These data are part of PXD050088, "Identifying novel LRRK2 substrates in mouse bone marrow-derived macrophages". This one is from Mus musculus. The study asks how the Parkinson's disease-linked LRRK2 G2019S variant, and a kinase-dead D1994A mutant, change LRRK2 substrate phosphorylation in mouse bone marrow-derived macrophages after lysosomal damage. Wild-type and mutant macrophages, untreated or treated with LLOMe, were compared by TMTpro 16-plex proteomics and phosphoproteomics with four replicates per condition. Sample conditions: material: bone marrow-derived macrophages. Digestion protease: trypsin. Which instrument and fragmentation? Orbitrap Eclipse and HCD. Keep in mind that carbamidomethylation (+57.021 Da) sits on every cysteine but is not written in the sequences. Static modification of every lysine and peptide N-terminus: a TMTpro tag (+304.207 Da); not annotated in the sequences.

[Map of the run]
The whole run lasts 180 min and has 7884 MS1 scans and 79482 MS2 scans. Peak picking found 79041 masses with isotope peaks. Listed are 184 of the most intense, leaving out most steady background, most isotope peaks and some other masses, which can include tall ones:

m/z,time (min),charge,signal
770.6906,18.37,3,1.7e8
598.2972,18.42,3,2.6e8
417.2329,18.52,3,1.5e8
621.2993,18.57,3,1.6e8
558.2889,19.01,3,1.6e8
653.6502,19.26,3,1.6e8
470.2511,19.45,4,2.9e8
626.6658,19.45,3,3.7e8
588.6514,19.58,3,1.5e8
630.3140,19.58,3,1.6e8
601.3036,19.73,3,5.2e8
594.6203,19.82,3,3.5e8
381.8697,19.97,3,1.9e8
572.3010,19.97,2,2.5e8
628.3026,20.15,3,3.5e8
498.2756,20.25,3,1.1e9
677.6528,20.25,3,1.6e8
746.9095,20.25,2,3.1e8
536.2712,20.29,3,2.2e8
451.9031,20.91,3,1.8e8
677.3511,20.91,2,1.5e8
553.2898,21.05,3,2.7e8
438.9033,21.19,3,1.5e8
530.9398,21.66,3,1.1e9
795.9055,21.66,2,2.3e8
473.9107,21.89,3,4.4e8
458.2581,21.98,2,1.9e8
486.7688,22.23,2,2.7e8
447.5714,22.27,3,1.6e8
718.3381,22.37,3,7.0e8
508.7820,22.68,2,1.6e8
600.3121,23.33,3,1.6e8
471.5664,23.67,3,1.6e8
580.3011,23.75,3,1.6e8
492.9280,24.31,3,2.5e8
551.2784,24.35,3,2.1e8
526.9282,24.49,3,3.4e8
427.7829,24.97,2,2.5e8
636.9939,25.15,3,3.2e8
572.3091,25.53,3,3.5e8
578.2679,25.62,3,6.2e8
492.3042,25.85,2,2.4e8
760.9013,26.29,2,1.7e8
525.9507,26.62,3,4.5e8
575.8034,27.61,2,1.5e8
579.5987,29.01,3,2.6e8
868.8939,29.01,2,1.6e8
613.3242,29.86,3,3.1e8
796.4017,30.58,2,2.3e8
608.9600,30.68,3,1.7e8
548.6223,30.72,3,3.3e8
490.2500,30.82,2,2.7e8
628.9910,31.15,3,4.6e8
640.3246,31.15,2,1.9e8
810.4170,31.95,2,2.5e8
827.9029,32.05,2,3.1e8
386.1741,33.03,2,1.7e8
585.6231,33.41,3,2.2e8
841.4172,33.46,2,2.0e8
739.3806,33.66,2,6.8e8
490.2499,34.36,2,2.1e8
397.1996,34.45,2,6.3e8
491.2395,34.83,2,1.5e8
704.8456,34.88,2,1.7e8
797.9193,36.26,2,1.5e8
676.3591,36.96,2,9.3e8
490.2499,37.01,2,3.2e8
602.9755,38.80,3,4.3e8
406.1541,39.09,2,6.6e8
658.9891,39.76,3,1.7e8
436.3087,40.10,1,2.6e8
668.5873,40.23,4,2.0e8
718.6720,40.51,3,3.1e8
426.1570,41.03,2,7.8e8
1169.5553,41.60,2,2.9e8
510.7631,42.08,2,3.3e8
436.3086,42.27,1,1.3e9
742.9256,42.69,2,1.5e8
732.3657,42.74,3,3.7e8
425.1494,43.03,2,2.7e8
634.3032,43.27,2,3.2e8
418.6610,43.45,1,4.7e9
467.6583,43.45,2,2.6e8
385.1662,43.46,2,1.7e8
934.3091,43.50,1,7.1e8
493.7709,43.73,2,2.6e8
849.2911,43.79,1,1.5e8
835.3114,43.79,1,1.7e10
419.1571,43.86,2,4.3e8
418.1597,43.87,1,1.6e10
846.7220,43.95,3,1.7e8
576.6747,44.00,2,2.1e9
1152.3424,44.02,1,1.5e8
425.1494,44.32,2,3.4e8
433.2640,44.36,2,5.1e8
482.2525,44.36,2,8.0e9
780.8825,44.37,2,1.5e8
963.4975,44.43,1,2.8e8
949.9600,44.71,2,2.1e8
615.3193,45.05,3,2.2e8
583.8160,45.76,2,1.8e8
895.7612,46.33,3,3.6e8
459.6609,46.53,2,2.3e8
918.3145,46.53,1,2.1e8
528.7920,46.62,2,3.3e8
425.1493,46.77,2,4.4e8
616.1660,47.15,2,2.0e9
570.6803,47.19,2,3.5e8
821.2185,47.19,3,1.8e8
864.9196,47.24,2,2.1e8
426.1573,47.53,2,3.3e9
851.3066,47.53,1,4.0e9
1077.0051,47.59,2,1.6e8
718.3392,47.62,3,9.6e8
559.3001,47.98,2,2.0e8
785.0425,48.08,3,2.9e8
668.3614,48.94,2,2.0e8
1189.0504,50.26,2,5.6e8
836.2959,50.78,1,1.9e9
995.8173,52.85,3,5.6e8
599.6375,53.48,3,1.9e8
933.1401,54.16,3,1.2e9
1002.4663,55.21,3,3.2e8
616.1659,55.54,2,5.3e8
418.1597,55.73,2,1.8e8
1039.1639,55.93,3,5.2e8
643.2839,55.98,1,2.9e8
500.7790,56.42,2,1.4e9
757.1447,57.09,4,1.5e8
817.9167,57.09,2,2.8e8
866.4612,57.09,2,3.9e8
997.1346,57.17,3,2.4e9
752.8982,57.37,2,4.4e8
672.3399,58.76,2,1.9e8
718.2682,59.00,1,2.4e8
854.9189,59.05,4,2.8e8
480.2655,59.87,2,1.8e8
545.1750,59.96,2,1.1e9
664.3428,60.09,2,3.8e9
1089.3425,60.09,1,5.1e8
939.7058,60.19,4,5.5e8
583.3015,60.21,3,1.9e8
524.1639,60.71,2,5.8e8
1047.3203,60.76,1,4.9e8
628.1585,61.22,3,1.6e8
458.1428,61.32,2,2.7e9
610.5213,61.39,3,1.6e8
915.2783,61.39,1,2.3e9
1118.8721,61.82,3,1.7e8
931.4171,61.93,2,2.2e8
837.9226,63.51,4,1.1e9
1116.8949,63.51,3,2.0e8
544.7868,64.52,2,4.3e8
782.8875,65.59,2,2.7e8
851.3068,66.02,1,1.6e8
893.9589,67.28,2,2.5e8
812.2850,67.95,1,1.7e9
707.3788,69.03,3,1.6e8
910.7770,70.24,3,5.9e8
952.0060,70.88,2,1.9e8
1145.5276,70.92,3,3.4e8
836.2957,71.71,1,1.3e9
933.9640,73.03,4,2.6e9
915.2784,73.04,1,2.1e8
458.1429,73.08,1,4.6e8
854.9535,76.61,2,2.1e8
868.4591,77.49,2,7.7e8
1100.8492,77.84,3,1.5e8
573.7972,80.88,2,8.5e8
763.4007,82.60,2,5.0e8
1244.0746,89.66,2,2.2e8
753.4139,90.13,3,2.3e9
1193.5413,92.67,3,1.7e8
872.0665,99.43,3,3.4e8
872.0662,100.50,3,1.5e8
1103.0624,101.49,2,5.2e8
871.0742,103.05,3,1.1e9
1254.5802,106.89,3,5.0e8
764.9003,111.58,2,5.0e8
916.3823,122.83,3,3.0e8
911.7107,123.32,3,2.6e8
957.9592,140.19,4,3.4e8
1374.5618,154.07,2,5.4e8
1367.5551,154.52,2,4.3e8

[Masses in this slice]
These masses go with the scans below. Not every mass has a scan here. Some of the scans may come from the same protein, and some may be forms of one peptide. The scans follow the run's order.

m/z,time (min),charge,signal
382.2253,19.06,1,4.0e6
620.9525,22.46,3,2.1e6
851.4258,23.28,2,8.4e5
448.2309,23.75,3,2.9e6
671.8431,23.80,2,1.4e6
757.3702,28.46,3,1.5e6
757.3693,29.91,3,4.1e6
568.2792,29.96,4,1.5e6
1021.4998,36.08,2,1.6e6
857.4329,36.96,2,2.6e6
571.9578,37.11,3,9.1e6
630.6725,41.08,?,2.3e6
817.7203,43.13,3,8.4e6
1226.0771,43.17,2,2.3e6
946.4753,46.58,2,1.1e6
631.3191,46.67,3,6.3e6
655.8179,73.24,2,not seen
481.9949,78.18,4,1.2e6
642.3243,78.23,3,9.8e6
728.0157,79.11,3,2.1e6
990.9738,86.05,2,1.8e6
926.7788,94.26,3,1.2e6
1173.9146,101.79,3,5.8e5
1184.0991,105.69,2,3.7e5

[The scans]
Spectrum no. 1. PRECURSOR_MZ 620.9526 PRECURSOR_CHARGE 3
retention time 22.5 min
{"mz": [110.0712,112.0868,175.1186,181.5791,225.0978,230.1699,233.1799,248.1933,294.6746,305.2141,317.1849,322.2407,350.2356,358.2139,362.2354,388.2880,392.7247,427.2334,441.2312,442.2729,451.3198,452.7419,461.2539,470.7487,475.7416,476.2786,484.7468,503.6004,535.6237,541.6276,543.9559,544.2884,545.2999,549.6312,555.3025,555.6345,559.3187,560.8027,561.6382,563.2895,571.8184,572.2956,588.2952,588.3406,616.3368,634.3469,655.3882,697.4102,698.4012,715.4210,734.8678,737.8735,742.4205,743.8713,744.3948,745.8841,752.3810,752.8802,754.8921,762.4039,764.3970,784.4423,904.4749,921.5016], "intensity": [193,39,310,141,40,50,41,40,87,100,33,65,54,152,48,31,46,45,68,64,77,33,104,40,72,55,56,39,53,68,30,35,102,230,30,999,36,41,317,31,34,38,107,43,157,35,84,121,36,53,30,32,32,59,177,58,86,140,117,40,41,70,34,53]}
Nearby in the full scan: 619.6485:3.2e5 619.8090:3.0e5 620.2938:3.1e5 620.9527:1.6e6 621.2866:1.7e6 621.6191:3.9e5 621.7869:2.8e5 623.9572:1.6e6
Likeliest peptide: GNS[+79.9663]AQHS[+79.9663]PSSLRR, probability 95%
From: Endonuclease/exonuclease/phosphatase family domain-containing protein 1 (Eepd1, Q3TGW2)
Fragment assignments:
y1 175.1186
imm. H 110.0712
b5-H3PO4 744.3948
b4-H3PO4 616.3368
y6(2+) 358.2139
y6-H2O 697.4102
precursor-H3PO4(3+) 588.2952
y8-H3PO4(2+) 461.2539
b3-H3PO4 545.2999
whole tag 305.2141
y7-H3PO4 784.4423
b6-H3PO4(2+) 441.2312
b2 476.2786
y8-H3PO4 921.5016
y6 715.4210
b1 362.2354
y7-H3PO4(2+) 392.7247
y10-H3PO4(2+) 560.8027
imm. R-NH3 112.0868

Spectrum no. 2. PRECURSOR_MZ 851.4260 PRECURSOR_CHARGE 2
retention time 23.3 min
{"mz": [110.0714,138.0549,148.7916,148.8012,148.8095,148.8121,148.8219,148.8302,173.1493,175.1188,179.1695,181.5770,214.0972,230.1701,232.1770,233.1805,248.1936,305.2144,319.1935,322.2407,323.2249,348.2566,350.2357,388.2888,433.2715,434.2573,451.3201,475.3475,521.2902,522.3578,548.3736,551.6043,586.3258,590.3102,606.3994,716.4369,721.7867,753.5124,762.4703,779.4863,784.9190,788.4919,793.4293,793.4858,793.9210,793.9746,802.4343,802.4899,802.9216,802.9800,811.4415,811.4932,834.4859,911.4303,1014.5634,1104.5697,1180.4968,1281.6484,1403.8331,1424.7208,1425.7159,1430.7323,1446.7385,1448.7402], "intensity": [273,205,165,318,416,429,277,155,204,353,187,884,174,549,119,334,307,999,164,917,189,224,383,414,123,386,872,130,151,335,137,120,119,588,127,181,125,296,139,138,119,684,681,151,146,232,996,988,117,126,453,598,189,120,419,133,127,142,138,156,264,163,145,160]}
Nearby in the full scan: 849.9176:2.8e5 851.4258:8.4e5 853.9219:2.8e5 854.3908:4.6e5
Likeliest peptide: ESS[+79.9663]PSNGHAK, probability 98%
From: Endonuclease/exonuclease/phosphatase family domain-containing protein 1 (Eepd1, Q3TGW2)
Fragment assignments:
whole tag 305.2144
precursor-H3PO4(2+) 802.4343
y1 451.3201
b3-H3PO4 590.3102
y7 1014.5634
b1 434.2573
y2 522.3578
imm. H 110.0714
y4 716.4369
b2 521.2902
b8 1180.4968

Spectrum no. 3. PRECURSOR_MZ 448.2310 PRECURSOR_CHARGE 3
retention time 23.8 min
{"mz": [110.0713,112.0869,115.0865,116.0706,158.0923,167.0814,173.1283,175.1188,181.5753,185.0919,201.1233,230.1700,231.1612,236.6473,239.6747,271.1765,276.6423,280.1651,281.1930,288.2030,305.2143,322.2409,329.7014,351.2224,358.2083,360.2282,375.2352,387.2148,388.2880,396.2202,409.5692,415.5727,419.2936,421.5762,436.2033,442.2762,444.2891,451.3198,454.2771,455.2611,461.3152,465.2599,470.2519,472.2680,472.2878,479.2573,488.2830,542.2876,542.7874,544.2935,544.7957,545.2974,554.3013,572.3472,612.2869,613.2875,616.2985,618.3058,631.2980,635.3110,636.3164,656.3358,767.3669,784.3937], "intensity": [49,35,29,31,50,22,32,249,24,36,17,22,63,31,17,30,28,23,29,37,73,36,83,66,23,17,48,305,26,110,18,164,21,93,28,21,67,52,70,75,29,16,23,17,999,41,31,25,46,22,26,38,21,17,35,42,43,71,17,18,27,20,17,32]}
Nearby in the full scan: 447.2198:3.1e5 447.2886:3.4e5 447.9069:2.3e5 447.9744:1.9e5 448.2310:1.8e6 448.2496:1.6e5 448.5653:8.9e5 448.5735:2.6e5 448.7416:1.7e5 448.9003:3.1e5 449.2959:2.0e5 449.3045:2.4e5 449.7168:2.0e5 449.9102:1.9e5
Likeliest peptide: RQS[+79.9663]DPSIR, probability 99%
From: Probable ribonuclease ZC3H12C (Zc3h12c, Q5DTV4)
Fragment assignments:
y4 472.2878
b4-H3PO4(2+) 387.2148
y1 175.1188
precursor-H3PO4(3+) 415.5727
b3-H3PO4(2+) 329.7014
y4-NH3 455.2611
whole tag 305.2143
y4-H2O 454.2771
b1(2+) 231.1612
y1-NH3 158.0923
y3 375.2352
b6-H3PO4(2+) 479.2573
y2 288.2030
internal-PS 185.0919
imm. R-NH3 112.0869
y7-H3PO4 784.3937
internal-SI-CO 173.1283
y4(2+) 236.6473
y2-NH3 271.1765
b1 461.3152
b4(2+) 436.2033
y3-NH3 358.2083
internal-PS-H2O 167.0814
y6-H3PO4 656.3358
internal-SI 201.1233
b2-NH3 572.3472

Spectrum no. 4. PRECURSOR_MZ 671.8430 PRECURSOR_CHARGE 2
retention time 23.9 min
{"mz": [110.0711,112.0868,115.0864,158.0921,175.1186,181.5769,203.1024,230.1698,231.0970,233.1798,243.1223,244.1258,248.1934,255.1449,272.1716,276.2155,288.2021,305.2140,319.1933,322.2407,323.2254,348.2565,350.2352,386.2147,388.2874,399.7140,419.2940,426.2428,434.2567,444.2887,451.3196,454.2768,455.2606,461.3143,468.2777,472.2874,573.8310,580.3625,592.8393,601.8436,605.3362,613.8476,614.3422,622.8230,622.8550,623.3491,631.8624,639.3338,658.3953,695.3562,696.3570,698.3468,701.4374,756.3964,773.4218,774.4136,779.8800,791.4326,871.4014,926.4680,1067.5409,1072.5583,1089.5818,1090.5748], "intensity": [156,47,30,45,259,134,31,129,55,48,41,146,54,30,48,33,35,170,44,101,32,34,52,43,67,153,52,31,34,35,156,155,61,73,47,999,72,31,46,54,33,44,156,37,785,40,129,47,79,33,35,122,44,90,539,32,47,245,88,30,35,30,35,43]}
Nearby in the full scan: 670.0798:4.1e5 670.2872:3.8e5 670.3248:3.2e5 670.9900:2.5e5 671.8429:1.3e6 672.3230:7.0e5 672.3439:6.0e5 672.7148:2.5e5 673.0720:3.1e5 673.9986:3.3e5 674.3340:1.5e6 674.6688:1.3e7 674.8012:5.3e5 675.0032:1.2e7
Same neutral mass as scan 3, in a different charge state and at about the same time. The peaks in common include that scan's b1, y1, y2 and y4.
Likeliest peptide: RQS[+79.9663]DPSIR, probability 98%
From: Probable ribonuclease ZC3H12C (Zc3h12c, Q5DTV4)
Fragment assignments:
y4 472.2874
precursor-H3PO4(2+) 622.8550
b4-H3PO4 773.4218
y1 175.1186
whole tag 305.2140
y4-H2O 454.2768
b4 871.4014
b3-H3PO4 658.3953
b1 461.3143
y4-NH3 455.2606
imm. R-NH3 112.0868
y1-NH3 158.0921
y2 288.2021

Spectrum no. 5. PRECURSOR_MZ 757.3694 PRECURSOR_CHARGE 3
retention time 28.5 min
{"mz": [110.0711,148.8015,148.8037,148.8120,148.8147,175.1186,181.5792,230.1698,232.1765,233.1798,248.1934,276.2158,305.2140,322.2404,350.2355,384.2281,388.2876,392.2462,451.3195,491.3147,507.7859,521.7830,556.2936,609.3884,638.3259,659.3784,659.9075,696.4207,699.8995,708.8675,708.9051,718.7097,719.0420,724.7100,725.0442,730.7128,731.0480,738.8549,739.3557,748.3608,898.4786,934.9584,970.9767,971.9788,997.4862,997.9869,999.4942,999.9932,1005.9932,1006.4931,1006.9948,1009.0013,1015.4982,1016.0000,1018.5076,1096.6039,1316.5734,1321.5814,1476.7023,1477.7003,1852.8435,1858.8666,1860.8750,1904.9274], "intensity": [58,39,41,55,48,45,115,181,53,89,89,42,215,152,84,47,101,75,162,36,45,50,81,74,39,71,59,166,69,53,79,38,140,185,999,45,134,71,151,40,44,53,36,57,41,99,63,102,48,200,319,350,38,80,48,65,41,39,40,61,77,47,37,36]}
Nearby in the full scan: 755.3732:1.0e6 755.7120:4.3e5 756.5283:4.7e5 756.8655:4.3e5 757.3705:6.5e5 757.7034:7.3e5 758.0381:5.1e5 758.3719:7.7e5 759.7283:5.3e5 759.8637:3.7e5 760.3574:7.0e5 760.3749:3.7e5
Likeliest peptide: SVHREES[+79.9663]YSDSGTK, probability 99%
From: Calmodulin-regulated spectrin-associated protein 1 (Camsap1, A2AHC3)
Fragment assignments:
whole tag 305.2140
precursor-H3PO4(3+) 724.7100
y4 696.4207
y1 451.3195
b7-H3PO4(2+) 556.2936
b1 392.2462
y3 609.3884
b10-H3PO4(2+) 738.8549
b10-H3PO4 13C 1477.7003
imm. H 110.0711
b6(2+) 521.7830
b4-NH3(2+) 384.2281
y6 898.4786
b10-H3PO4 1476.7023
b2 491.3147

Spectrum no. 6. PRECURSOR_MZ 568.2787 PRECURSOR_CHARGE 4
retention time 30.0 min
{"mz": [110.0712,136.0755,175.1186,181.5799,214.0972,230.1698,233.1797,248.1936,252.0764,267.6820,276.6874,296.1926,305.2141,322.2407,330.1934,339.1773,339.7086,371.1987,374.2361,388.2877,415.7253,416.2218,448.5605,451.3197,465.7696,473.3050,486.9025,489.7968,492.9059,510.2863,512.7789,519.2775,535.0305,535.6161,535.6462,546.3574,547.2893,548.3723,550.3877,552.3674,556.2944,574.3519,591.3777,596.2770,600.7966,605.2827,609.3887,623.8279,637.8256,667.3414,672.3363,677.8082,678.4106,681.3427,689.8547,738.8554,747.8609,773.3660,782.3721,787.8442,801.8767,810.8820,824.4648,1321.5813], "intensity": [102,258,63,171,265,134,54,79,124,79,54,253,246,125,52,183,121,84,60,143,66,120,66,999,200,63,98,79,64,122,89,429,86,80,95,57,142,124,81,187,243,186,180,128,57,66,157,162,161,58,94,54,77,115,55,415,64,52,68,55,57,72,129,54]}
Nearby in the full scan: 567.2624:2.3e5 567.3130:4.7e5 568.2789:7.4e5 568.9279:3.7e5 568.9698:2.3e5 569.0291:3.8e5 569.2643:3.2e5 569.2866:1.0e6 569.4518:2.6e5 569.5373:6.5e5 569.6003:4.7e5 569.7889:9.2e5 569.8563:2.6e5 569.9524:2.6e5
Likeliest peptide: S[+79.9663]VHREESYSDSGTK, probability 98%
From: Calmodulin-regulated spectrin-associated protein 1 (Camsap1, A2AHC3)
Fragment assignments:
y1 451.3197
b10-H3PO4(2+) 738.8554
imm. Y 136.0755
y3-H2O(2+) 296.1926
whole tag 305.2141
b7-H3PO4(2+) 556.2944
y2 552.3674
y3-H2O 591.3777
b8-H3PO4(2+) 637.8256
y3 609.3887
b7-H2O(2+) 596.2770
y4-H2O(2+) 339.7086
b9-H3PO4(2+) 681.3427
imm. H 110.0712
b6-H3PO4(2+) 512.7789
y2-H2O(2+) 267.6820
y4-H2O 678.4106
b12-H3PO4(2+) 810.8820
b11-H3PO4(2+) 782.3721
b7(2+) 605.2827
b2-H3PO4 473.3050
b10(2+) 787.8442
b8-H2O(2+) 677.8082
y2(2+) 276.6874
y11-NH3(2+) 773.3660

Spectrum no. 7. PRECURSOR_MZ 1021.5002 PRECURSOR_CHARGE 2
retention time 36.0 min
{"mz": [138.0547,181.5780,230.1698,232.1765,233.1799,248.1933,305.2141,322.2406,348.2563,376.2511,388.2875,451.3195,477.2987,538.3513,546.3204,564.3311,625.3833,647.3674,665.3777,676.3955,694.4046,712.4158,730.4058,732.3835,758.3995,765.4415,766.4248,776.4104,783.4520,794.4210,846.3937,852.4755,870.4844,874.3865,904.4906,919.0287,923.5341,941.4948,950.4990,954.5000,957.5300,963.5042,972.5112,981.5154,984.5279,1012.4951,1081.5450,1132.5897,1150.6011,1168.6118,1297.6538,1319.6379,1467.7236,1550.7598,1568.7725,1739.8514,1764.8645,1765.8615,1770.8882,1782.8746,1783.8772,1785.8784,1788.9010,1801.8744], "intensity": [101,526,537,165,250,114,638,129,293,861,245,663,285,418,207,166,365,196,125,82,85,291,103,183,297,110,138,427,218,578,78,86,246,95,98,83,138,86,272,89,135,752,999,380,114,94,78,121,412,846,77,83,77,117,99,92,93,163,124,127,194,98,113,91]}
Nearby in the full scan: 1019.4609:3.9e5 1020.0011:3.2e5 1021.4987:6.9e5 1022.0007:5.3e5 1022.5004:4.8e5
Likeliest peptide: ATSTEPS[+79.9663]NSASSSK, probability 80%; or ATST[+79.9663]EPSNSASSSK, probability 20%
From: UBX domain-containing protein 4 (Ubxn4, Q8VCH8)
Fragment assignments for the first candidate:
precursor-H3PO4(2+) 972.5112
b1 376.2511
y1 451.3195
whole tag 305.2141
b5 794.4210
b5-H2O 776.4104
y2 538.3513
y9-H3PO4 1150.6011
y3 625.3833
a1 348.2563
y4 712.4158
b2 477.2987
y6 870.4844
y5 783.4520
b3-H2O 546.3204
b4-H2O 647.3674
b3 564.3311
y5-NH3 766.4248
b4 665.3777
y7 984.5279
y5-H2O 765.4415
y13-H3PO4 1568.7725
precursor-H2O(2+) 1012.4951
y6-H2O 852.4755
y4-H2O 694.4046
b11-H3PO4 1319.6379
y12-H3PO4 1467.7236

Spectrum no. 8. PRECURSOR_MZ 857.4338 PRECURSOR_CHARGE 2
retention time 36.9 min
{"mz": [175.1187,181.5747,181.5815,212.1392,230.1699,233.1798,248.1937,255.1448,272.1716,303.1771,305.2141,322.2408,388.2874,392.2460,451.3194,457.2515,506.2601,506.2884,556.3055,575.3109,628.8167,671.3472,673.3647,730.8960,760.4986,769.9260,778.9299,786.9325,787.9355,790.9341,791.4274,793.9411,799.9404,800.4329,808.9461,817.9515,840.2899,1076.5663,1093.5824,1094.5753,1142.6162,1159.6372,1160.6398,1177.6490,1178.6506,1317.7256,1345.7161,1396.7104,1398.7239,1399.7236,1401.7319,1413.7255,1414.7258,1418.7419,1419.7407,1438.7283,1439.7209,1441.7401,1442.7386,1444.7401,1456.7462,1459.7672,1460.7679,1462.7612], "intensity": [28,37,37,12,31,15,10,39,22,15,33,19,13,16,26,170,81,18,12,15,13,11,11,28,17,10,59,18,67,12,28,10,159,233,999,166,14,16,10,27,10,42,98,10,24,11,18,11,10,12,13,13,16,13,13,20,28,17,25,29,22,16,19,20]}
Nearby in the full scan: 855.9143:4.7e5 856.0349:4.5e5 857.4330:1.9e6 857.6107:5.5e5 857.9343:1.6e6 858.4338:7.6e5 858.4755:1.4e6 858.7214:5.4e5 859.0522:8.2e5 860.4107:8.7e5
Likeliest peptide: SNS[+79.9663]LTRVDGQPR, probability 75%; or SNSLT[+79.9663]RVDGQPR, probability 15%
From: Calmodulin-regulated spectrin-associated protein 1 (Camsap1, A2AHC3)
Fragment assignments for the first candidate:
y4 457.2515
b8-H3PO4 1159.6372
y2-NH3 255.1448
whole tag 305.2141
y1 175.1187
y2 272.1716
b2 506.2884
b1 392.2460
b3-H3PO4 575.3109
y6 671.3472

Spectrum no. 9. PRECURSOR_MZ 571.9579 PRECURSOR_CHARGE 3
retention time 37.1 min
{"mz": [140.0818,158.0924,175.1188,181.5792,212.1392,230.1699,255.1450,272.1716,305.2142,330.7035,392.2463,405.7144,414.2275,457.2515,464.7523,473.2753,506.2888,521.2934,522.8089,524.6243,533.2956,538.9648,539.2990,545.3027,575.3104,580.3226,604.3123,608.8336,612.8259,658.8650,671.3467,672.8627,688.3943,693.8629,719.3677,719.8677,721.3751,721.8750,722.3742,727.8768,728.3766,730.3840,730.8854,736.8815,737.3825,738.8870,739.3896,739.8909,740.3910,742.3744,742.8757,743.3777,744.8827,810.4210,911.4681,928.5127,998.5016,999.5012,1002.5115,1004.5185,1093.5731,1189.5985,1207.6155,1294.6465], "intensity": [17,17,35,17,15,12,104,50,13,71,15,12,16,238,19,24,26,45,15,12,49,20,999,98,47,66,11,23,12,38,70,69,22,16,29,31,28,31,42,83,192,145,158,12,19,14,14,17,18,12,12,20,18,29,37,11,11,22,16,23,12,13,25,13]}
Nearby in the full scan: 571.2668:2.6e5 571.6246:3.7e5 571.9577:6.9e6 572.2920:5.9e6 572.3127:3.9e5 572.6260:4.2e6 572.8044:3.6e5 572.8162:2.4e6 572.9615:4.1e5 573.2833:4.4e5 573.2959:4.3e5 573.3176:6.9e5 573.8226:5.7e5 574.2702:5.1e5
Likeliest peptide: SNS[+79.9663]LTRVDGQPR, probability 99%
From: Calmodulin-regulated spectrin-associated protein 1 (Camsap1, A2AHC3)
Fragment assignments:
precursor-H3PO4(3+) 539.2990
y4 457.2515
y2-NH3 255.1450
y6 671.3467
b10-H3PO4(2+) 672.8627
b8-H3PO4(2+) 580.3226
y2 272.1716
b3-H3PO4 575.3104
y9(2+) 521.2934
y8-NH3 911.4681
y1 175.1188
y7-NH3 810.4210
b2 506.2888
b6-H3PO4(2+) 473.2753
b9-H3PO4(2+) 608.8336
b4-H3PO4 688.3943
y8(2+) 464.7523
y1-NH3 158.0924
y7(2+) 414.2275
b1 392.2463
b7-H3PO4(2+) 522.8089
whole tag 305.2142
y7-NH3(2+) 405.7144
y11-H3PO4(2+) 612.8259

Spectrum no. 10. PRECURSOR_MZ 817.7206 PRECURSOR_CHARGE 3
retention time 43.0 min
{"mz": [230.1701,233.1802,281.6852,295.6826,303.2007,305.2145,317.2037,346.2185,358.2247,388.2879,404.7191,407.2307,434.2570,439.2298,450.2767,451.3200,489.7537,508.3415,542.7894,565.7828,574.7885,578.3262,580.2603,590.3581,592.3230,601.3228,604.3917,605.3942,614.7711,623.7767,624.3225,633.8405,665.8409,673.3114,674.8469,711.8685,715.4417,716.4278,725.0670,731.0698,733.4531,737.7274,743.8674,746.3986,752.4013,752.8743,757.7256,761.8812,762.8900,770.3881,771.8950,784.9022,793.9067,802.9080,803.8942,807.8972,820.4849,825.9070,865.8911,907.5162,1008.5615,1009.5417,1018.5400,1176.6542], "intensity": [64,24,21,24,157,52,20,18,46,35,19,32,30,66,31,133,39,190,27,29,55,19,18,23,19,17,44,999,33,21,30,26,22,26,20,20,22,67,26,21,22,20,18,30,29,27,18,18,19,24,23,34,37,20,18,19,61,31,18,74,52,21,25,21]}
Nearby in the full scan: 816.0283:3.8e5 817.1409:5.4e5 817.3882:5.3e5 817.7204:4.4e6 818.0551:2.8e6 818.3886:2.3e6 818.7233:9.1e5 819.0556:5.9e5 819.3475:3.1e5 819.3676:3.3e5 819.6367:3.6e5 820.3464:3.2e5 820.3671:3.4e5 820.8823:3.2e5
Likeliest peptide: ERAM[+15.9949]S[+79.9663]TT[+79.9663]SVTSSQPGK, probability 70%; or ERAM[+15.9949]S[+79.9663]TTS[+79.9663]VTSSQPGK, probability 20%
From: Drebrin-like protein (Dbnl, Q62418)
Fragment assignments for the first candidate:
y3 605.3942
y2 508.3415
y3(2+) 303.2007
y1 451.3200
y6 907.5162
y4-NH3 716.4278
b5-H3PO4(2+) 439.2298
y5 820.4849
y7 1008.5615
whole tag 305.2145
b6-H3PO4(2+) 489.7537
b1 434.2570
b9-H3PO4(2+) 673.3114
b2(2+) 295.6826
b2 590.3581
y4-H2O 715.4417
y4 733.4531
y9-H2O 1176.6542
b8-H3PO4(2+) 623.7767
b4(2+) 404.7191
b7-H3PO4(2+) 580.2603

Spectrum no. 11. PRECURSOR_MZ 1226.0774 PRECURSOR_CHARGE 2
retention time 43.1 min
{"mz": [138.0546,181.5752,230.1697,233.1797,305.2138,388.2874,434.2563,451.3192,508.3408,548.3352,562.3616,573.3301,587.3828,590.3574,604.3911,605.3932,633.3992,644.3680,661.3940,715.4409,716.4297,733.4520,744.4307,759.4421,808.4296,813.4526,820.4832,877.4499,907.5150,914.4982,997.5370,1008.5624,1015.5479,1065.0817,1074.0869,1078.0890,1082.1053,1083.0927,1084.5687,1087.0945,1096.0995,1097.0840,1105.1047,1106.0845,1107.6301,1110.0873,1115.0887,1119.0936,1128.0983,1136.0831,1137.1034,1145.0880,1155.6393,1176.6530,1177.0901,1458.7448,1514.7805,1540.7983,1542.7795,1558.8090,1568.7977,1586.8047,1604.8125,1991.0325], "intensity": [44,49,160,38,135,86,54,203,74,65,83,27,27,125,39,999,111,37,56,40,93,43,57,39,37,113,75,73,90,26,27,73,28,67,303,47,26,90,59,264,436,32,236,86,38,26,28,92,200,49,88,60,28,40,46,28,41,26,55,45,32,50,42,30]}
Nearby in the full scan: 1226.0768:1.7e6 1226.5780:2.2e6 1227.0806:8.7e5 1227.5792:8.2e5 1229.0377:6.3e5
Likeliest peptide: ERAM[+15.9949]S[+79.9663]TTS[+79.9663]VTSSQPGK, probability 60%; or ERAM[+15.9949]STT[+79.9663]S[+79.9663]VTSSQPGK, probability 15%; or ERAM[+15.9949]ST[+79.9663]TS[+79.9663]VTSSQPGK, probability 15%; or ERAM[+15.9949]S[+79.9663]TT[+79.9663]SVTSSQPGK, probability 5%
From: Drebrin-like protein (Dbnl, Q62418)
Fragment assignments for the first candidate:
y3 605.3932
y1 451.3192
whole tag 305.2138
b2 590.3574
a3 633.3992
y4-NH3 716.4297
y6 907.5150
a2 562.3616
y5 820.4832
y2 508.3408
b5-H3PO4 877.4499
y7 1008.5624
b4-CH4SO 744.4307
b3 661.3940
b1 434.2563
precursor-H3PO4(2+) 1177.0901
y4 733.4520
y4-H2O 715.4409
y9-H3PO4 1176.6530
y8 1107.6301
b4 808.4296
b3-NH3 644.3680
y3-H2O 587.3828
b2-NH3 573.3301

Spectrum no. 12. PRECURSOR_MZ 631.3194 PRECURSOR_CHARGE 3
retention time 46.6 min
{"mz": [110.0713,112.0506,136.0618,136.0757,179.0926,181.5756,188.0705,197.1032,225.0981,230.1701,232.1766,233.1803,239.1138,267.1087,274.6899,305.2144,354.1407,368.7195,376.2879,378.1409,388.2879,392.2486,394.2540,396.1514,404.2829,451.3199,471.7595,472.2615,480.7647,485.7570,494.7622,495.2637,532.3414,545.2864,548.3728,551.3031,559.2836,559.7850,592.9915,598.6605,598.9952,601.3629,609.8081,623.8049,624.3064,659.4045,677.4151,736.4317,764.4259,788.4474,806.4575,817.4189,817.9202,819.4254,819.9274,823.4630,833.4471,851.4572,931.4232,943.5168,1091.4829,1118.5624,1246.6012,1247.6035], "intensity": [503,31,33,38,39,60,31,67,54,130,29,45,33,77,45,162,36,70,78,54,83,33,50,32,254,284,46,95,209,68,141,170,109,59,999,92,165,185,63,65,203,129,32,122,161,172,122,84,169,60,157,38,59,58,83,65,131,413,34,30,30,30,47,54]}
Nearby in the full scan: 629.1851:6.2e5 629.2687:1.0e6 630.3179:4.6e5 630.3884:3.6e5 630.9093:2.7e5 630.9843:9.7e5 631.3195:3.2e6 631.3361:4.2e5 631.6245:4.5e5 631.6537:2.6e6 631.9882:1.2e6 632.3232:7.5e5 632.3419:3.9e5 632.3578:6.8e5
Likeliest peptide: VQS[+79.9663]YSHEEPK, probability 98%
From: Probable ribonuclease ZC3H12C (Zc3h12c, Q5DTV4)
Fragment assignments:
y2 548.3728
imm. H 110.0713
b5-H3PO4 851.4572
y1 451.3199
b1 404.2829
b7-H3PO4(2+) 13C 559.7850
y3-H2O 659.4045
b6-H3PO4(2+) 13C 495.2637
b4-H3PO4 764.4259
b7-H3PO4(2+) 559.2836
whole tag 305.2144
b8-H3PO4(2+) 13C 624.3064
y4 806.4575
b6-H3PO4(2+) 494.7622
b3-H3PO4 601.3629
y3 677.4151
b8-H3PO4(2+) 623.8049
b2 532.3414
y5(2+) 472.2615
a1 376.2879
internal-HE 267.1087
internal-SH-CO 197.1032
precursor-H3PO4(3+) 598.6605
y4-H2O 788.4474
b8-H3PO4 13C 1247.6035
internal-SH 225.0981
internal-HEE-H2O 378.1409
b8-H3PO4 1246.6012
y2(2+) 274.6899
imm. Y 136.0757
internal-SHE 354.1407
b5-H2O 931.4232
internal-HE-CO 239.1138
internal-HEE 396.1514
y5 943.5168

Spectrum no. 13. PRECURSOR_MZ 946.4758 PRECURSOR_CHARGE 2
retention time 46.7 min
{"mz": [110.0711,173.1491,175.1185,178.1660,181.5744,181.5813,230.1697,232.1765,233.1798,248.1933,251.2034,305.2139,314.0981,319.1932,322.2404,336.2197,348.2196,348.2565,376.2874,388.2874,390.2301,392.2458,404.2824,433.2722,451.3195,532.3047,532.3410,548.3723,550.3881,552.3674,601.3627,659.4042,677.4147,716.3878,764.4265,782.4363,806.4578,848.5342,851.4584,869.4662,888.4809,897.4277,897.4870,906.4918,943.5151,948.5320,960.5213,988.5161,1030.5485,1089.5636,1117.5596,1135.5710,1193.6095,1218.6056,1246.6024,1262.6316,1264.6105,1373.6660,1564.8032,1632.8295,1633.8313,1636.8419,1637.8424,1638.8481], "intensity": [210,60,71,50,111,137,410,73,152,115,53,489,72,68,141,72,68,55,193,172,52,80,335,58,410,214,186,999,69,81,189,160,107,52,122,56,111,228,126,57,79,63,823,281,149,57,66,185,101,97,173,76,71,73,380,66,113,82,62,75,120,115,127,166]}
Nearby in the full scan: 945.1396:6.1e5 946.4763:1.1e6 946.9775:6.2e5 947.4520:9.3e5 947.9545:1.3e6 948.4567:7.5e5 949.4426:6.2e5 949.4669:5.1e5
Same neutral mass as scan 12, in a different charge state and at about the same time. Shared peaks include that scan's b1, b2, y1, y2, y3, y4 and y5.
Likeliest peptide: VQS[+79.9663]YSHEEPK, probability 98%
From: Probable ribonuclease ZC3H12C (Zc3h12c, Q5DTV4)
Fragment assignments:
y2 548.3723
precursor-H3PO4(2+) 897.4870
whole tag 305.2139
y1 451.3195
b8-H3PO4 1246.6024
b1 404.2824
imm. H 110.0711
a1 376.2874
b3-H3PO4 601.3627
b2 532.3410
b6-H3PO4 988.5161
b7-H3PO4 1117.5596
y3-H2O 659.4042
y5 943.5151
b5-H3PO4 851.4584
b4-H3PO4 764.4265
y4 806.4578
y3 677.4147
y6 1030.5485
y7 1193.6095
y8-H3PO4 1262.6316

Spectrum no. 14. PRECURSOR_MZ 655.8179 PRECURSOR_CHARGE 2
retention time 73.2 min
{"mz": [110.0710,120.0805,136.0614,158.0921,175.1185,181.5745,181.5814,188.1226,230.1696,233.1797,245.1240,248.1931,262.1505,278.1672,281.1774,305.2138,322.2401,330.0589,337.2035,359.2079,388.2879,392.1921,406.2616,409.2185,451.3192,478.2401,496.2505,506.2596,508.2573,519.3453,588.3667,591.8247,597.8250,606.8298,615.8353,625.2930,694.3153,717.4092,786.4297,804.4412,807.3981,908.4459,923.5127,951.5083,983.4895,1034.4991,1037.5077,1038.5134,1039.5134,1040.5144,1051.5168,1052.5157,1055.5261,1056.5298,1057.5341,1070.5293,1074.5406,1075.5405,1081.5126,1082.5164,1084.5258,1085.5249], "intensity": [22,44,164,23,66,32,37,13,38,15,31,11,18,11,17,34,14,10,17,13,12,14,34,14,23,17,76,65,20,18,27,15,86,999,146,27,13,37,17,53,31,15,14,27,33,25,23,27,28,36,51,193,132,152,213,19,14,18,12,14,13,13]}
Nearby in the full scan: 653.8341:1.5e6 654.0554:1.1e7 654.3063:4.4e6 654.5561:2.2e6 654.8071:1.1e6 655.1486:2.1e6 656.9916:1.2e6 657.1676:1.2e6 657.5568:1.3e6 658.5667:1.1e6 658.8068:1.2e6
Likeliest peptide: TLS[+79.9663]ESFSR, probability 99%
From: Cyclin-dependent kinase 14 (Cdk14, O35495)
Fragment assignments:
precursor-H3PO4(2+) 606.8298
y4 496.2505
y1 175.1185
b5-H3PO4 804.4412
imm. F 120.0805
b4-H3PO4 717.4092
whole tag 305.2138
b1 406.2616
y2-NH3 245.1240
y7-H3PO4 807.3981
y5 625.2930
b6-H3PO4 951.5083
b3-H3PO4 588.3667
y1-NH3 158.0921
b2 519.3453
y2 262.1505
y4-H2O 478.2401
y3 409.2185
y3-NH3 392.1921
y6-H3PO4 694.3153

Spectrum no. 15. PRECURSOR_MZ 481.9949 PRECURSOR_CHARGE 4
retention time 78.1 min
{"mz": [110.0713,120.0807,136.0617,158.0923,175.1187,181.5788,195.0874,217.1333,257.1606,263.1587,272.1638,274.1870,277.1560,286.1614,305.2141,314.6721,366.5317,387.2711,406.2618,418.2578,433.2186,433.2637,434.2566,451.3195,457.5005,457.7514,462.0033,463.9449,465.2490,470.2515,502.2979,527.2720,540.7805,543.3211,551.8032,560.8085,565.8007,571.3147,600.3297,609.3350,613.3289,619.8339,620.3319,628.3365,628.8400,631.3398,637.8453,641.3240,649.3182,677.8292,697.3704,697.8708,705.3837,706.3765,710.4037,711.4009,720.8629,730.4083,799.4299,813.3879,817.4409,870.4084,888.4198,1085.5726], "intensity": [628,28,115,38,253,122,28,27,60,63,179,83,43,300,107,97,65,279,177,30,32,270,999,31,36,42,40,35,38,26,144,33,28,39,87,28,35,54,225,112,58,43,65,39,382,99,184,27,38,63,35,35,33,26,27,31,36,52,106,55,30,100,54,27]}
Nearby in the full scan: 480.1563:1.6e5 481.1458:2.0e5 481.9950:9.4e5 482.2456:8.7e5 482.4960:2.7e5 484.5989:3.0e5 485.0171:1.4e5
Likeliest peptide: EHGPFRS[+79.9663]VEDLVR, probability 99%
From: Endonuclease/exonuclease/phosphatase family domain-containing protein 1 (Eepd1, Q3TGW2)
Fragment assignments:
b1 434.2566
imm. H 110.0713
y11-H3PO4(2+) 628.8400
b2(2+) 286.1614
y3 387.2711
y1 175.1187
y10-H3PO4(2+) 600.3297
a1 406.2618
y4 502.2979
whole tag 305.2141
y7-H3PO4 799.4299
y5 631.3398
b3(2+) 314.6721
y9-H3PO4(2+) 551.8032
y2 274.1870
y11(2+) 677.8292
y2-NH3 257.1606
y5-H2O 613.3289
b2 571.3147
y6 730.4083
b2-H2O(2+) 277.1560
precursor-H3PO4(4+) 13C 457.7514
b3 628.3365
a2 543.3211
y10(2+) 649.3182
y1-NH3 158.0923
b10-H3PO4(2+) 720.8629
precursor-H3PO4(4+) 457.5005
y12-H3PO4(2+) 13C 697.8708
y12-H3PO4(2+) 697.3704
y10(3+) 433.2186
imm. F 120.0807
internal-HG 195.0874

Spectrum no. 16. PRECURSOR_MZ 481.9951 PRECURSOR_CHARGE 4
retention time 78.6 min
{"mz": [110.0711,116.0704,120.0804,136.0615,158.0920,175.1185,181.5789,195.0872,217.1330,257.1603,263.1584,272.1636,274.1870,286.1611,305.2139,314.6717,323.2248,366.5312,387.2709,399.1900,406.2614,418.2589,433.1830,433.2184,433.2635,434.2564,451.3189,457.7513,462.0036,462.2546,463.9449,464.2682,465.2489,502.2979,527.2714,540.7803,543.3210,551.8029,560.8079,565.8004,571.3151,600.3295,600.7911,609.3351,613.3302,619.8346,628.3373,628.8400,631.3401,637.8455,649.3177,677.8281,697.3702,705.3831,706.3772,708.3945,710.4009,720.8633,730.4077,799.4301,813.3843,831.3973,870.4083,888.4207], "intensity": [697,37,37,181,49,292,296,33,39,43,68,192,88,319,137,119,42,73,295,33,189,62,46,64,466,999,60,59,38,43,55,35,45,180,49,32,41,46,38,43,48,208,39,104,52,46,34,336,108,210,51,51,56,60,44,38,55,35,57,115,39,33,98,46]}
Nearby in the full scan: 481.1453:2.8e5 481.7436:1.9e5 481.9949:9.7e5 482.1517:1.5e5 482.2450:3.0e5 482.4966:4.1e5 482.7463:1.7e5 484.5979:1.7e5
The same precursor as scan 15 and at about the same time. The peaks in common include that scan's y2, y3, y4, y5, y6, y10(2+), y10(3+) and y11(2+).
Likeliest peptide: EHGPFRS[+79.9663]VEDLVR, probability 99%
From: Endonuclease/exonuclease/phosphatase family domain-containing protein 1 (Eepd1, Q3TGW2)
Fragment assignments:
b1 434.2564
imm. H 110.0711
y11-H3PO4(2+) 628.8400
b2(2+) 286.1611
y3 387.2709
y1 175.1185
y10-H3PO4(2+) 600.3295
a1 406.2614
y4 502.2979
whole tag 305.2139
b3(2+) 314.6717
y7-H3PO4 799.4301
y5 631.3401
y2 274.1870
y10(3+) 433.2184
y6 730.4077
y12-H3PO4(2+) 697.3702
y5-H2O 613.3302
y11(2+) 677.8281
y10(2+) 649.3177
y1-NH3 158.0920
b2 571.3151
y9-H3PO4(2+) 551.8029
y2-NH3 257.1603
a2 543.3210
y9(2+) 600.7911
imm. F 120.0804
b10-H3PO4(2+) 720.8633
b3 628.3373
b7(3+) 399.1900
internal-HG 195.0872

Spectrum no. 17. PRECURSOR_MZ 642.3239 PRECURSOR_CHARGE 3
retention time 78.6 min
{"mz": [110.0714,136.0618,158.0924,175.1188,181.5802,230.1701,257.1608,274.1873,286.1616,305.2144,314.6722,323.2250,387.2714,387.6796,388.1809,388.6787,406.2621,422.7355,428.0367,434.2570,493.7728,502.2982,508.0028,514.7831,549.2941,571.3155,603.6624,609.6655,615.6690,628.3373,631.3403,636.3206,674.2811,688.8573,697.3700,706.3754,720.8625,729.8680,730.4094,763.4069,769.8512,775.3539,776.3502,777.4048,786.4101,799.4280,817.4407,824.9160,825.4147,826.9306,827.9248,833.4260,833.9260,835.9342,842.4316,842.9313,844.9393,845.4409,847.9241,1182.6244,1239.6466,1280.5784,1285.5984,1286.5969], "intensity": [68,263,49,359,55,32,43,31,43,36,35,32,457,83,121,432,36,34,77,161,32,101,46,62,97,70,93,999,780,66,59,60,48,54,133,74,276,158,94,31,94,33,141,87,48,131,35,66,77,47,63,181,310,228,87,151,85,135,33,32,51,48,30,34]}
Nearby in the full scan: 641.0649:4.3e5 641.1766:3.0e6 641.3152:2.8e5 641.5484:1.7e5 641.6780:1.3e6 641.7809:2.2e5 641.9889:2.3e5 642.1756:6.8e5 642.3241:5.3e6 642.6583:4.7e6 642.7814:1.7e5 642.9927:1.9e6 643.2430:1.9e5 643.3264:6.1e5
The same neutral mass as scan 15, in a different charge state. The peaks in common include scan 15's b3, b3(2+), y1, y2, y3, y4, y5 and y6.
Likeliest peptide: EHGPFRS[+79.9663]VEDLVR, probability 99%
From: Endonuclease/exonuclease/phosphatase family domain-containing protein 1 (Eepd1, Q3TGW2)
Fragment assignments:
precursor-H3PO4(3+) 609.6655
y3 387.2714
y1 175.1188
b10-H3PO4(2+) 720.8625
b1 434.2570
y12-H3PO4(2+) 697.3700
y7-H3PO4 799.4280
y4 502.2982
b7-H3PO4(2+) 549.2941
y6 730.4094
b10(2+) 769.8512
b11-H3PO4(2+) 777.4048
b2 571.3155
imm. H 110.0714
b3 628.3373
b6(2+) 514.7831
precursor-H2O(3+) 636.3206
y5 631.3403
y1-NH3 158.0924
y2-NH3 257.1608
b2(2+) 286.1616
whole tag 305.2144
a1 406.2621
b3(2+) 314.6722
y2 274.1873

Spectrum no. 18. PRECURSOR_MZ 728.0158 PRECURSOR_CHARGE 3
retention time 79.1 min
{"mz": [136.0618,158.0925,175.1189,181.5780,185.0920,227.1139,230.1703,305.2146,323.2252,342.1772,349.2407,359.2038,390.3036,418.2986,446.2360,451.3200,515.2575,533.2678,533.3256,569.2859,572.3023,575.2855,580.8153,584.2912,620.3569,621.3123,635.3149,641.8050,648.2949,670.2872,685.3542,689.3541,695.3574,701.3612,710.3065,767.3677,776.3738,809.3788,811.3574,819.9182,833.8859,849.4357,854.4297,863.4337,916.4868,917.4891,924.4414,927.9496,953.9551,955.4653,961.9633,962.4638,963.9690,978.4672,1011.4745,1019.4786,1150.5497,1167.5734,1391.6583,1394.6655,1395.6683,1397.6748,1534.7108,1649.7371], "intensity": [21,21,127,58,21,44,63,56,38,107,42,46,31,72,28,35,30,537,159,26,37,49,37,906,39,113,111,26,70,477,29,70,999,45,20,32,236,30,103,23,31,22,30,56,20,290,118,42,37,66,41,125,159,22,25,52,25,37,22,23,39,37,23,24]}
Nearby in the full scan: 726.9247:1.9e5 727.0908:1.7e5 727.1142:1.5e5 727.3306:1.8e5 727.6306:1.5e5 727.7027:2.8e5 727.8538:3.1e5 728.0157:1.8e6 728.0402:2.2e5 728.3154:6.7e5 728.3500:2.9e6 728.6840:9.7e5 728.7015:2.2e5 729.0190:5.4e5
Likeliest peptide: IDSIS[+79.9663]DSRLYDSSPSR, probability 95%
From: Probable ribonuclease ZC3H12C (Zc3h12c, Q5DTV4)
Fragment assignments:
precursor-H3PO4(3+) 695.3574
y10(2+) 584.2912
y5 533.2678
b6-H3PO4 917.4891
y14-H3PO4(2+) 776.3738
b2 533.3256
y1 175.1189
y8 924.4414
y3-NH3 342.1772
y7 811.3574
b1 418.2986
y6 648.2949
whole tag 305.2146
b13-H3PO4(2+) 863.4337
y10-H2O(2+) 575.2855
y3 359.2038
b3 620.3569
b8-H3PO4(2+) 580.8153
y10 1167.5734
a1 390.3036
y15-H3PO4(2+) 833.8859
y5-H2O 515.2575
y4 446.2360
y11(2+) 641.8050
y10-NH3 1150.5497
b12-H3PO4(2+) 819.9182
y1-NH3 158.0925
internal-SP 185.0920

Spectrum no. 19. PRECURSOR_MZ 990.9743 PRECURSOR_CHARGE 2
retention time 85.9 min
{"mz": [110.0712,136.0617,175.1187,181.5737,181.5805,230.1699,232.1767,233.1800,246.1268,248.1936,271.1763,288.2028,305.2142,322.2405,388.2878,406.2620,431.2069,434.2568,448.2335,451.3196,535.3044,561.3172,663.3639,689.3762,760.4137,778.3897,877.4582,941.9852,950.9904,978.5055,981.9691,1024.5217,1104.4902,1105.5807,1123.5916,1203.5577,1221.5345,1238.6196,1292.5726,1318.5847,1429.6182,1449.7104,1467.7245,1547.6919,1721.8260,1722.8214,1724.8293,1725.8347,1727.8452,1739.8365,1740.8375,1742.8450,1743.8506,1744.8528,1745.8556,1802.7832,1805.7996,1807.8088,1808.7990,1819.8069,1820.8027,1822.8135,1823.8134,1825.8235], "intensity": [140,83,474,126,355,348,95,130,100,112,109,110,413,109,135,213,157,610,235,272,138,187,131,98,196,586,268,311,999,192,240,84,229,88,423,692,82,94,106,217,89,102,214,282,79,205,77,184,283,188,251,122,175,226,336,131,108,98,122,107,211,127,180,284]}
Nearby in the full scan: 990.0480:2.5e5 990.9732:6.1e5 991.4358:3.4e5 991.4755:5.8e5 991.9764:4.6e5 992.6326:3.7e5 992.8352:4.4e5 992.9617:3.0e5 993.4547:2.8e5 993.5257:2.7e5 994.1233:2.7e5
Likeliest peptide: ETQDVTY[+79.9663]AQLCIR, probability 99%
From: Leukocyte immunoglobulin-like receptor subfamily B member 4A (Lilrb4a, Q64281)
Fragment assignments:
y9 1203.5577
b1 434.2568
b4 778.3897
y1 175.1187
whole tag 305.2142
precursor-H3PO4(2+) 941.9852
y12 1547.6919
b5 877.4582
precursor-H2O(2+) 981.9691
y3 448.2335
y8 1104.4902
y10 1318.5847
a1 406.2620
y6 760.4137
b6 978.5055
y4 561.3172
y3-NH3 431.2069
b2 535.3044
b3 663.3639
y2 288.2028
y2-NH3 271.1763
b8 1292.5726
y5 689.3762
y11-NH3 1429.6182
b7 1221.5345

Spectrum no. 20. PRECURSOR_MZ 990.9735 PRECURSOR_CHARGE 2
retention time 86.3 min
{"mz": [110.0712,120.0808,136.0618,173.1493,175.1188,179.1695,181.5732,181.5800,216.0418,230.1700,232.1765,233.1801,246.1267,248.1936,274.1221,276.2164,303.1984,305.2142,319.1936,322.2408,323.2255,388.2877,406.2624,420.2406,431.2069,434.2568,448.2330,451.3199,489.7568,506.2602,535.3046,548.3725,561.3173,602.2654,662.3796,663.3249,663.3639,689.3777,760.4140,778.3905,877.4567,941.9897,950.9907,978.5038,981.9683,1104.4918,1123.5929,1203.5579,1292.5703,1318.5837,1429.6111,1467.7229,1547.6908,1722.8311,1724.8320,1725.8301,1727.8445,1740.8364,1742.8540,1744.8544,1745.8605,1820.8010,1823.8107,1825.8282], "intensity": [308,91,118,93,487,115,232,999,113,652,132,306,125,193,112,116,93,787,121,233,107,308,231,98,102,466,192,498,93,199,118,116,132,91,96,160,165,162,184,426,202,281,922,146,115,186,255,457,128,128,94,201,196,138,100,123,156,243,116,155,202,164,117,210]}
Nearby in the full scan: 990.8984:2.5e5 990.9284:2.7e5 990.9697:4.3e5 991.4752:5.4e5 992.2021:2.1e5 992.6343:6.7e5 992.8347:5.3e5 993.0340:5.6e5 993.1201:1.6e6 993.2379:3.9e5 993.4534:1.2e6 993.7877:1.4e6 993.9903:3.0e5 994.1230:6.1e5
Same precursor as scan 19 and at about the same time. Shared peaks include scan 19's y3, y4, y5, y6, y8, y9, y10 and y12.
Likeliest peptide: ETQDVTY[+79.9663]AQLCIR, probability 99%
From: Leukocyte immunoglobulin-like receptor subfamily B member 4A (Lilrb4a, Q64281)
Fragment assignments:
whole tag 305.2142
y1 175.1188
b1 434.2568
y9 1203.5579
b4 778.3905
precursor-H3PO4(2+) 941.9897
a1 406.2624
b5 877.4567
y12 1547.6908
y3 448.2330
y8 1104.4918
y6 760.4140
b3 663.3639
y5 689.3777
b6 978.5038
y4 561.3173
b8 1292.5703
y10 1318.5837
b2 535.3046
precursor-H2O(2+) 981.9683
imm. Y(ph) 216.0418
y3-NH3 431.2069
y11-NH3 1429.6111

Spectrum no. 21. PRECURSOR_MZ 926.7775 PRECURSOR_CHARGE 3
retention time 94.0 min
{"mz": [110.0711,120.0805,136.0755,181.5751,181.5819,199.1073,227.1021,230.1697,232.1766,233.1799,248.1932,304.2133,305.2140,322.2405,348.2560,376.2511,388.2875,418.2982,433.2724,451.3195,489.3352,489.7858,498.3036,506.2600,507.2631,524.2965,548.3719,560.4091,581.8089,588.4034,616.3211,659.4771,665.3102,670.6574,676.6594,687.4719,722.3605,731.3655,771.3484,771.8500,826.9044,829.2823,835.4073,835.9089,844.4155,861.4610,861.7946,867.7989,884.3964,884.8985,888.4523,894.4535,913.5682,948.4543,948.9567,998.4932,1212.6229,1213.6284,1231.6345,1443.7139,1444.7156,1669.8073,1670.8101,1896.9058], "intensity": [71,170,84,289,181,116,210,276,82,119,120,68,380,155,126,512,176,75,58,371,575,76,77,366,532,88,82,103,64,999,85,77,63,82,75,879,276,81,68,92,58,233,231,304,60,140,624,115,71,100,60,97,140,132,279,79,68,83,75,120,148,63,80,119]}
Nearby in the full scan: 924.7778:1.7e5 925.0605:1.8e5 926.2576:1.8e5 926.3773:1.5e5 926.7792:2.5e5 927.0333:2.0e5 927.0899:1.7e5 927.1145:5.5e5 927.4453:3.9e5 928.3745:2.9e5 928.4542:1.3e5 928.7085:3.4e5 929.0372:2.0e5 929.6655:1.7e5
Likeliest peptide: ALVVPEPEPDS[+79.9663]DS[+79.9663]NQERK, probability 99%
From: E3 ubiquitin-protein ligase BRE1A (Rnf20, Q5DTM8)
Fragment assignments:
b3 588.4034
b4 687.4719
b2 489.3352
b1 376.2511
whole tag 305.2140
y1 451.3195
b6 913.5682
a1 348.2560
a3 560.4091
y12-H3PO4(2+) 13C 884.8985
y10-H3PO4(2+) 13C 771.8500
y6-H3PO4(2+) 524.2965
a4 659.4771
y5(2+) 489.7858
y12-H3PO4(2+) 884.3964
y10-H3PO4(2+) 771.3484
y2(2+) 304.2133
y7-H3PO4(2+) 581.8089
y8-H3PO4(2+) 665.3102

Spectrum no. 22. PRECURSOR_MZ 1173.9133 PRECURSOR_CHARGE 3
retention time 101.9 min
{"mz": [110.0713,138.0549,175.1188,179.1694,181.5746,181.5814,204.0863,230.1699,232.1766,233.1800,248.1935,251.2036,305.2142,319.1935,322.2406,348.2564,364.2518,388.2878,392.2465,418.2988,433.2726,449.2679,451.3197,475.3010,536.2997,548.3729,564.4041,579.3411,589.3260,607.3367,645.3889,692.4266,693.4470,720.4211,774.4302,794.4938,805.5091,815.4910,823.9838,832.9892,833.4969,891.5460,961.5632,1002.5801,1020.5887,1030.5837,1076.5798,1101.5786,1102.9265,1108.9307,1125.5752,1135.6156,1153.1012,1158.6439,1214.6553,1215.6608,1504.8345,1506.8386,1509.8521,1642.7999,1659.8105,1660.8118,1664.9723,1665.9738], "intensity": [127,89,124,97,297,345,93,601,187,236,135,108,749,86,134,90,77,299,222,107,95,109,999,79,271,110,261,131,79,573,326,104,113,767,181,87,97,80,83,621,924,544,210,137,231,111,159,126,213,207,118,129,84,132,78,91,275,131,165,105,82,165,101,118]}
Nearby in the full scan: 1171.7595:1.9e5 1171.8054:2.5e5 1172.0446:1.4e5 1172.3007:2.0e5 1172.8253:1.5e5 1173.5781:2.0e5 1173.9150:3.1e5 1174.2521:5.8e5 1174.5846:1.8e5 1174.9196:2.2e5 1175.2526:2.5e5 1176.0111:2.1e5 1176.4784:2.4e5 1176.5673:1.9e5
Likeliest peptide: SGSALLQS[+79.9663]QSS[+79.9663]TEDPKDEPTELK, probability 30%; or SGSALLQS[+79.9663]QS[+79.9663]STEDPKDEPTELK, probability 25%; or SGSALLQS[+79.9663]QSST[+79.9663]EDPKDEPTELK, probability 15%; or SGSALLQSQS[+79.9663]S[+79.9663]TEDPKDEPTELK, probability 15%
From: E3 ubiquitin-protein ligase BRE1A (Rnf20, Q5DTM8)
Fragment assignments for the first candidate:
y1 451.3197
b6 833.4969
b5 720.4211
whole tag 305.2142
y9(2+) 832.9892
b4 607.3367
y5 891.5460
internal-DPK 645.3889
b3 536.2997
y2 564.4041
y6 1020.5887
b1 392.2465
b7 961.5632
internal-EDPK 774.4302
y6-H2O 1002.5801
b9-H3PO4 1158.6439
a4 579.3411
y7 1135.6156
y9 13C 1665.9738
y3 693.4470
b8-H3PO4 1030.5837
b2 449.2679
a5 692.4266
y9 1664.9723
a6 805.5091
y4 794.4938
y9-H2O(2+) 823.9838
b6-H2O 815.4910
b4-H2O 589.3260
a1 364.2518

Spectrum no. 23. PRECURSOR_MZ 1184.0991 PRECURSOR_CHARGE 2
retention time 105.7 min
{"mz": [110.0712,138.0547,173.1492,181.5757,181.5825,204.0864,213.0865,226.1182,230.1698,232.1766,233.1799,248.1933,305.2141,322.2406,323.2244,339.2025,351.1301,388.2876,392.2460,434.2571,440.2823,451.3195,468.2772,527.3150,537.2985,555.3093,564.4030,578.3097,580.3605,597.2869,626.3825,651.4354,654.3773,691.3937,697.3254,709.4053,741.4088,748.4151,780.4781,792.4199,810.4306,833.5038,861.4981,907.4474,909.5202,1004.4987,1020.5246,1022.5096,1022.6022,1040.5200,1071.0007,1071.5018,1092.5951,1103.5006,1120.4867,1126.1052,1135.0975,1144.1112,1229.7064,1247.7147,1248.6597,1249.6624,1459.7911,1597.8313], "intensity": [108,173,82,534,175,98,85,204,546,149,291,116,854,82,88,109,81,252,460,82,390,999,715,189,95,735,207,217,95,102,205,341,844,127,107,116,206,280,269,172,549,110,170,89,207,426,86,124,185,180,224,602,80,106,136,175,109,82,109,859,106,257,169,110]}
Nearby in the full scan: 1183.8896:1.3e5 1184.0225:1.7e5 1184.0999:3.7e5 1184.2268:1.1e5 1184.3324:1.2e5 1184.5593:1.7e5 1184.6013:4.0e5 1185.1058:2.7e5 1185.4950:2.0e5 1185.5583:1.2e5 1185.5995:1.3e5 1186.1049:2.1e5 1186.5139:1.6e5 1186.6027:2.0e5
Likeliest peptide: SYVSS[+79.9663]PDPQLEESLK, probability 99%
From: Probable ribonuclease ZC3H12C (Zc3h12c, Q5DTV4)
Fragment assignments:
y1 451.3195
y8 1247.7147
whole tag 305.2141
b3 654.3773
b2 555.3093
b5-H3PO4 810.4306
b1 392.2460
y3 651.4354
y4 780.4781
y2 564.4030
y5 909.5202
b4 741.4088
a3 626.3825
internal-PQ 226.1182
a2 527.3150
y6 1022.6022
y10 1459.7911
b7 1120.4867
b7-H3PO4 1022.5096
y8-H2O 1229.7064
internal-PQL 339.2025
internal-PQLEE 597.2869
b2-H2O 537.2985
internal-PD 213.0865

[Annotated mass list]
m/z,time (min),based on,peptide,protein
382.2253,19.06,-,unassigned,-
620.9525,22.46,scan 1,GNS[+79.9663]AQHS[+79.9663]PSSLRR,Eepd1
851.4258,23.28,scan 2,ESS[+79.9663]PSNGHAK,Eepd1
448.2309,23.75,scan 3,RQS[+79.9663]DPSIR,Zc3h12c
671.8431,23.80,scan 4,RQS[+79.9663]DPSIR,Zc3h12c
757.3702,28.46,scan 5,SVHREES[+79.9663]YSDSGTK,Camsap1
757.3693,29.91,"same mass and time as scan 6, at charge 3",S[+79.9663]VHREESYSDSGTK,Camsap1
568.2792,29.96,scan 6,S[+79.9663]VHREESYSDSGTK,Camsap1
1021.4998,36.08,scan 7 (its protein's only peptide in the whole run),ATSTEPS[+79.9663]NSASSSK (site uncertain),Ubxn4 (rests on one peptide)
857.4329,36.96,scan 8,SNS[+79.9663]LTRVDGQPR (site uncertain),Camsap1
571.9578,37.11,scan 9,SNS[+79.9663]LTRVDGQPR,Camsap1
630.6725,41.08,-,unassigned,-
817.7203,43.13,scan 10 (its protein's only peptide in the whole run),ERAM[+15.9949]S[+79.9663]TT[+79.9663]SVTSSQPGK (site uncertain),Dbnl (rests on one peptide)
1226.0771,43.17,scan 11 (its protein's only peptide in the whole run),ERAM[+15.9949]S[+79.9663]TTS[+79.9663]VTSSQPGK (site uncertain),Dbnl (rests on one peptide)
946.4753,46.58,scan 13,VQS[+79.9663]YSHEEPK,Zc3h12c
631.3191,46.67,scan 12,VQS[+79.9663]YSHEEPK,Zc3h12c
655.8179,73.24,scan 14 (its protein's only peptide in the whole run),TLS[+79.9663]ESFSR,Cdk14 (rests on one peptide)
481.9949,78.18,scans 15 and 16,EHGPFRS[+79.9663]VEDLVR,Eepd1
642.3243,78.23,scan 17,EHGPFRS[+79.9663]VEDLVR,Eepd1
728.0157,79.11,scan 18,IDSIS[+79.9663]DSRLYDSSPSR,Zc3h12c
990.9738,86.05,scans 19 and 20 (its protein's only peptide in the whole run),ETQDVTY[+79.9663]AQLCIR,Lilrb4a (rests on one peptide)
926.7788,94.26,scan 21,ALVVPEPEPDS[+79.9663]DS[+79.9663]NQERK,Rnf20
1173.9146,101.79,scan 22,SGSALLQS[+79.9663]QSS[+79.9663]TEDPKDEPTELK (site uncertain),Rnf20
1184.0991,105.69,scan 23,SYVSS[+79.9663]PDPQLEESLK,Zc3h12c

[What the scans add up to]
- Scans 1, 2, 15, 16 and 17: 3 peptides of Endonuclease/exonuclease/phosphatase family domain-containing protein 1 (Eepd1, Q3TGW2). These scans cover residues 104-116, 167-179 and 371-380 of its 569 residues.
- Scans 3, 4, 12, 13, 18 and 23: 4 peptides of Probable ribonuclease ZC3H12C (Zc3h12c, Q5DTV4). These scans cover residues 490-497, 648-662, 688-697 and 749-764 of its 884 residues.
- Scans 5, 6, 8 and 9: 2 peptides of Calmodulin-regulated spectrin-associated protein 1 (Camsap1, A2AHC3). These scans cover residues 443-454 and 1353-1366 of its 1581 residues.
- Scans 21 and 22: 2 peptides of E3 ubiquitin-protein ligase BRE1A (Rnf20, Q5DTM8). These scans cover residues 126-143 and 515-537 of its 973 residues.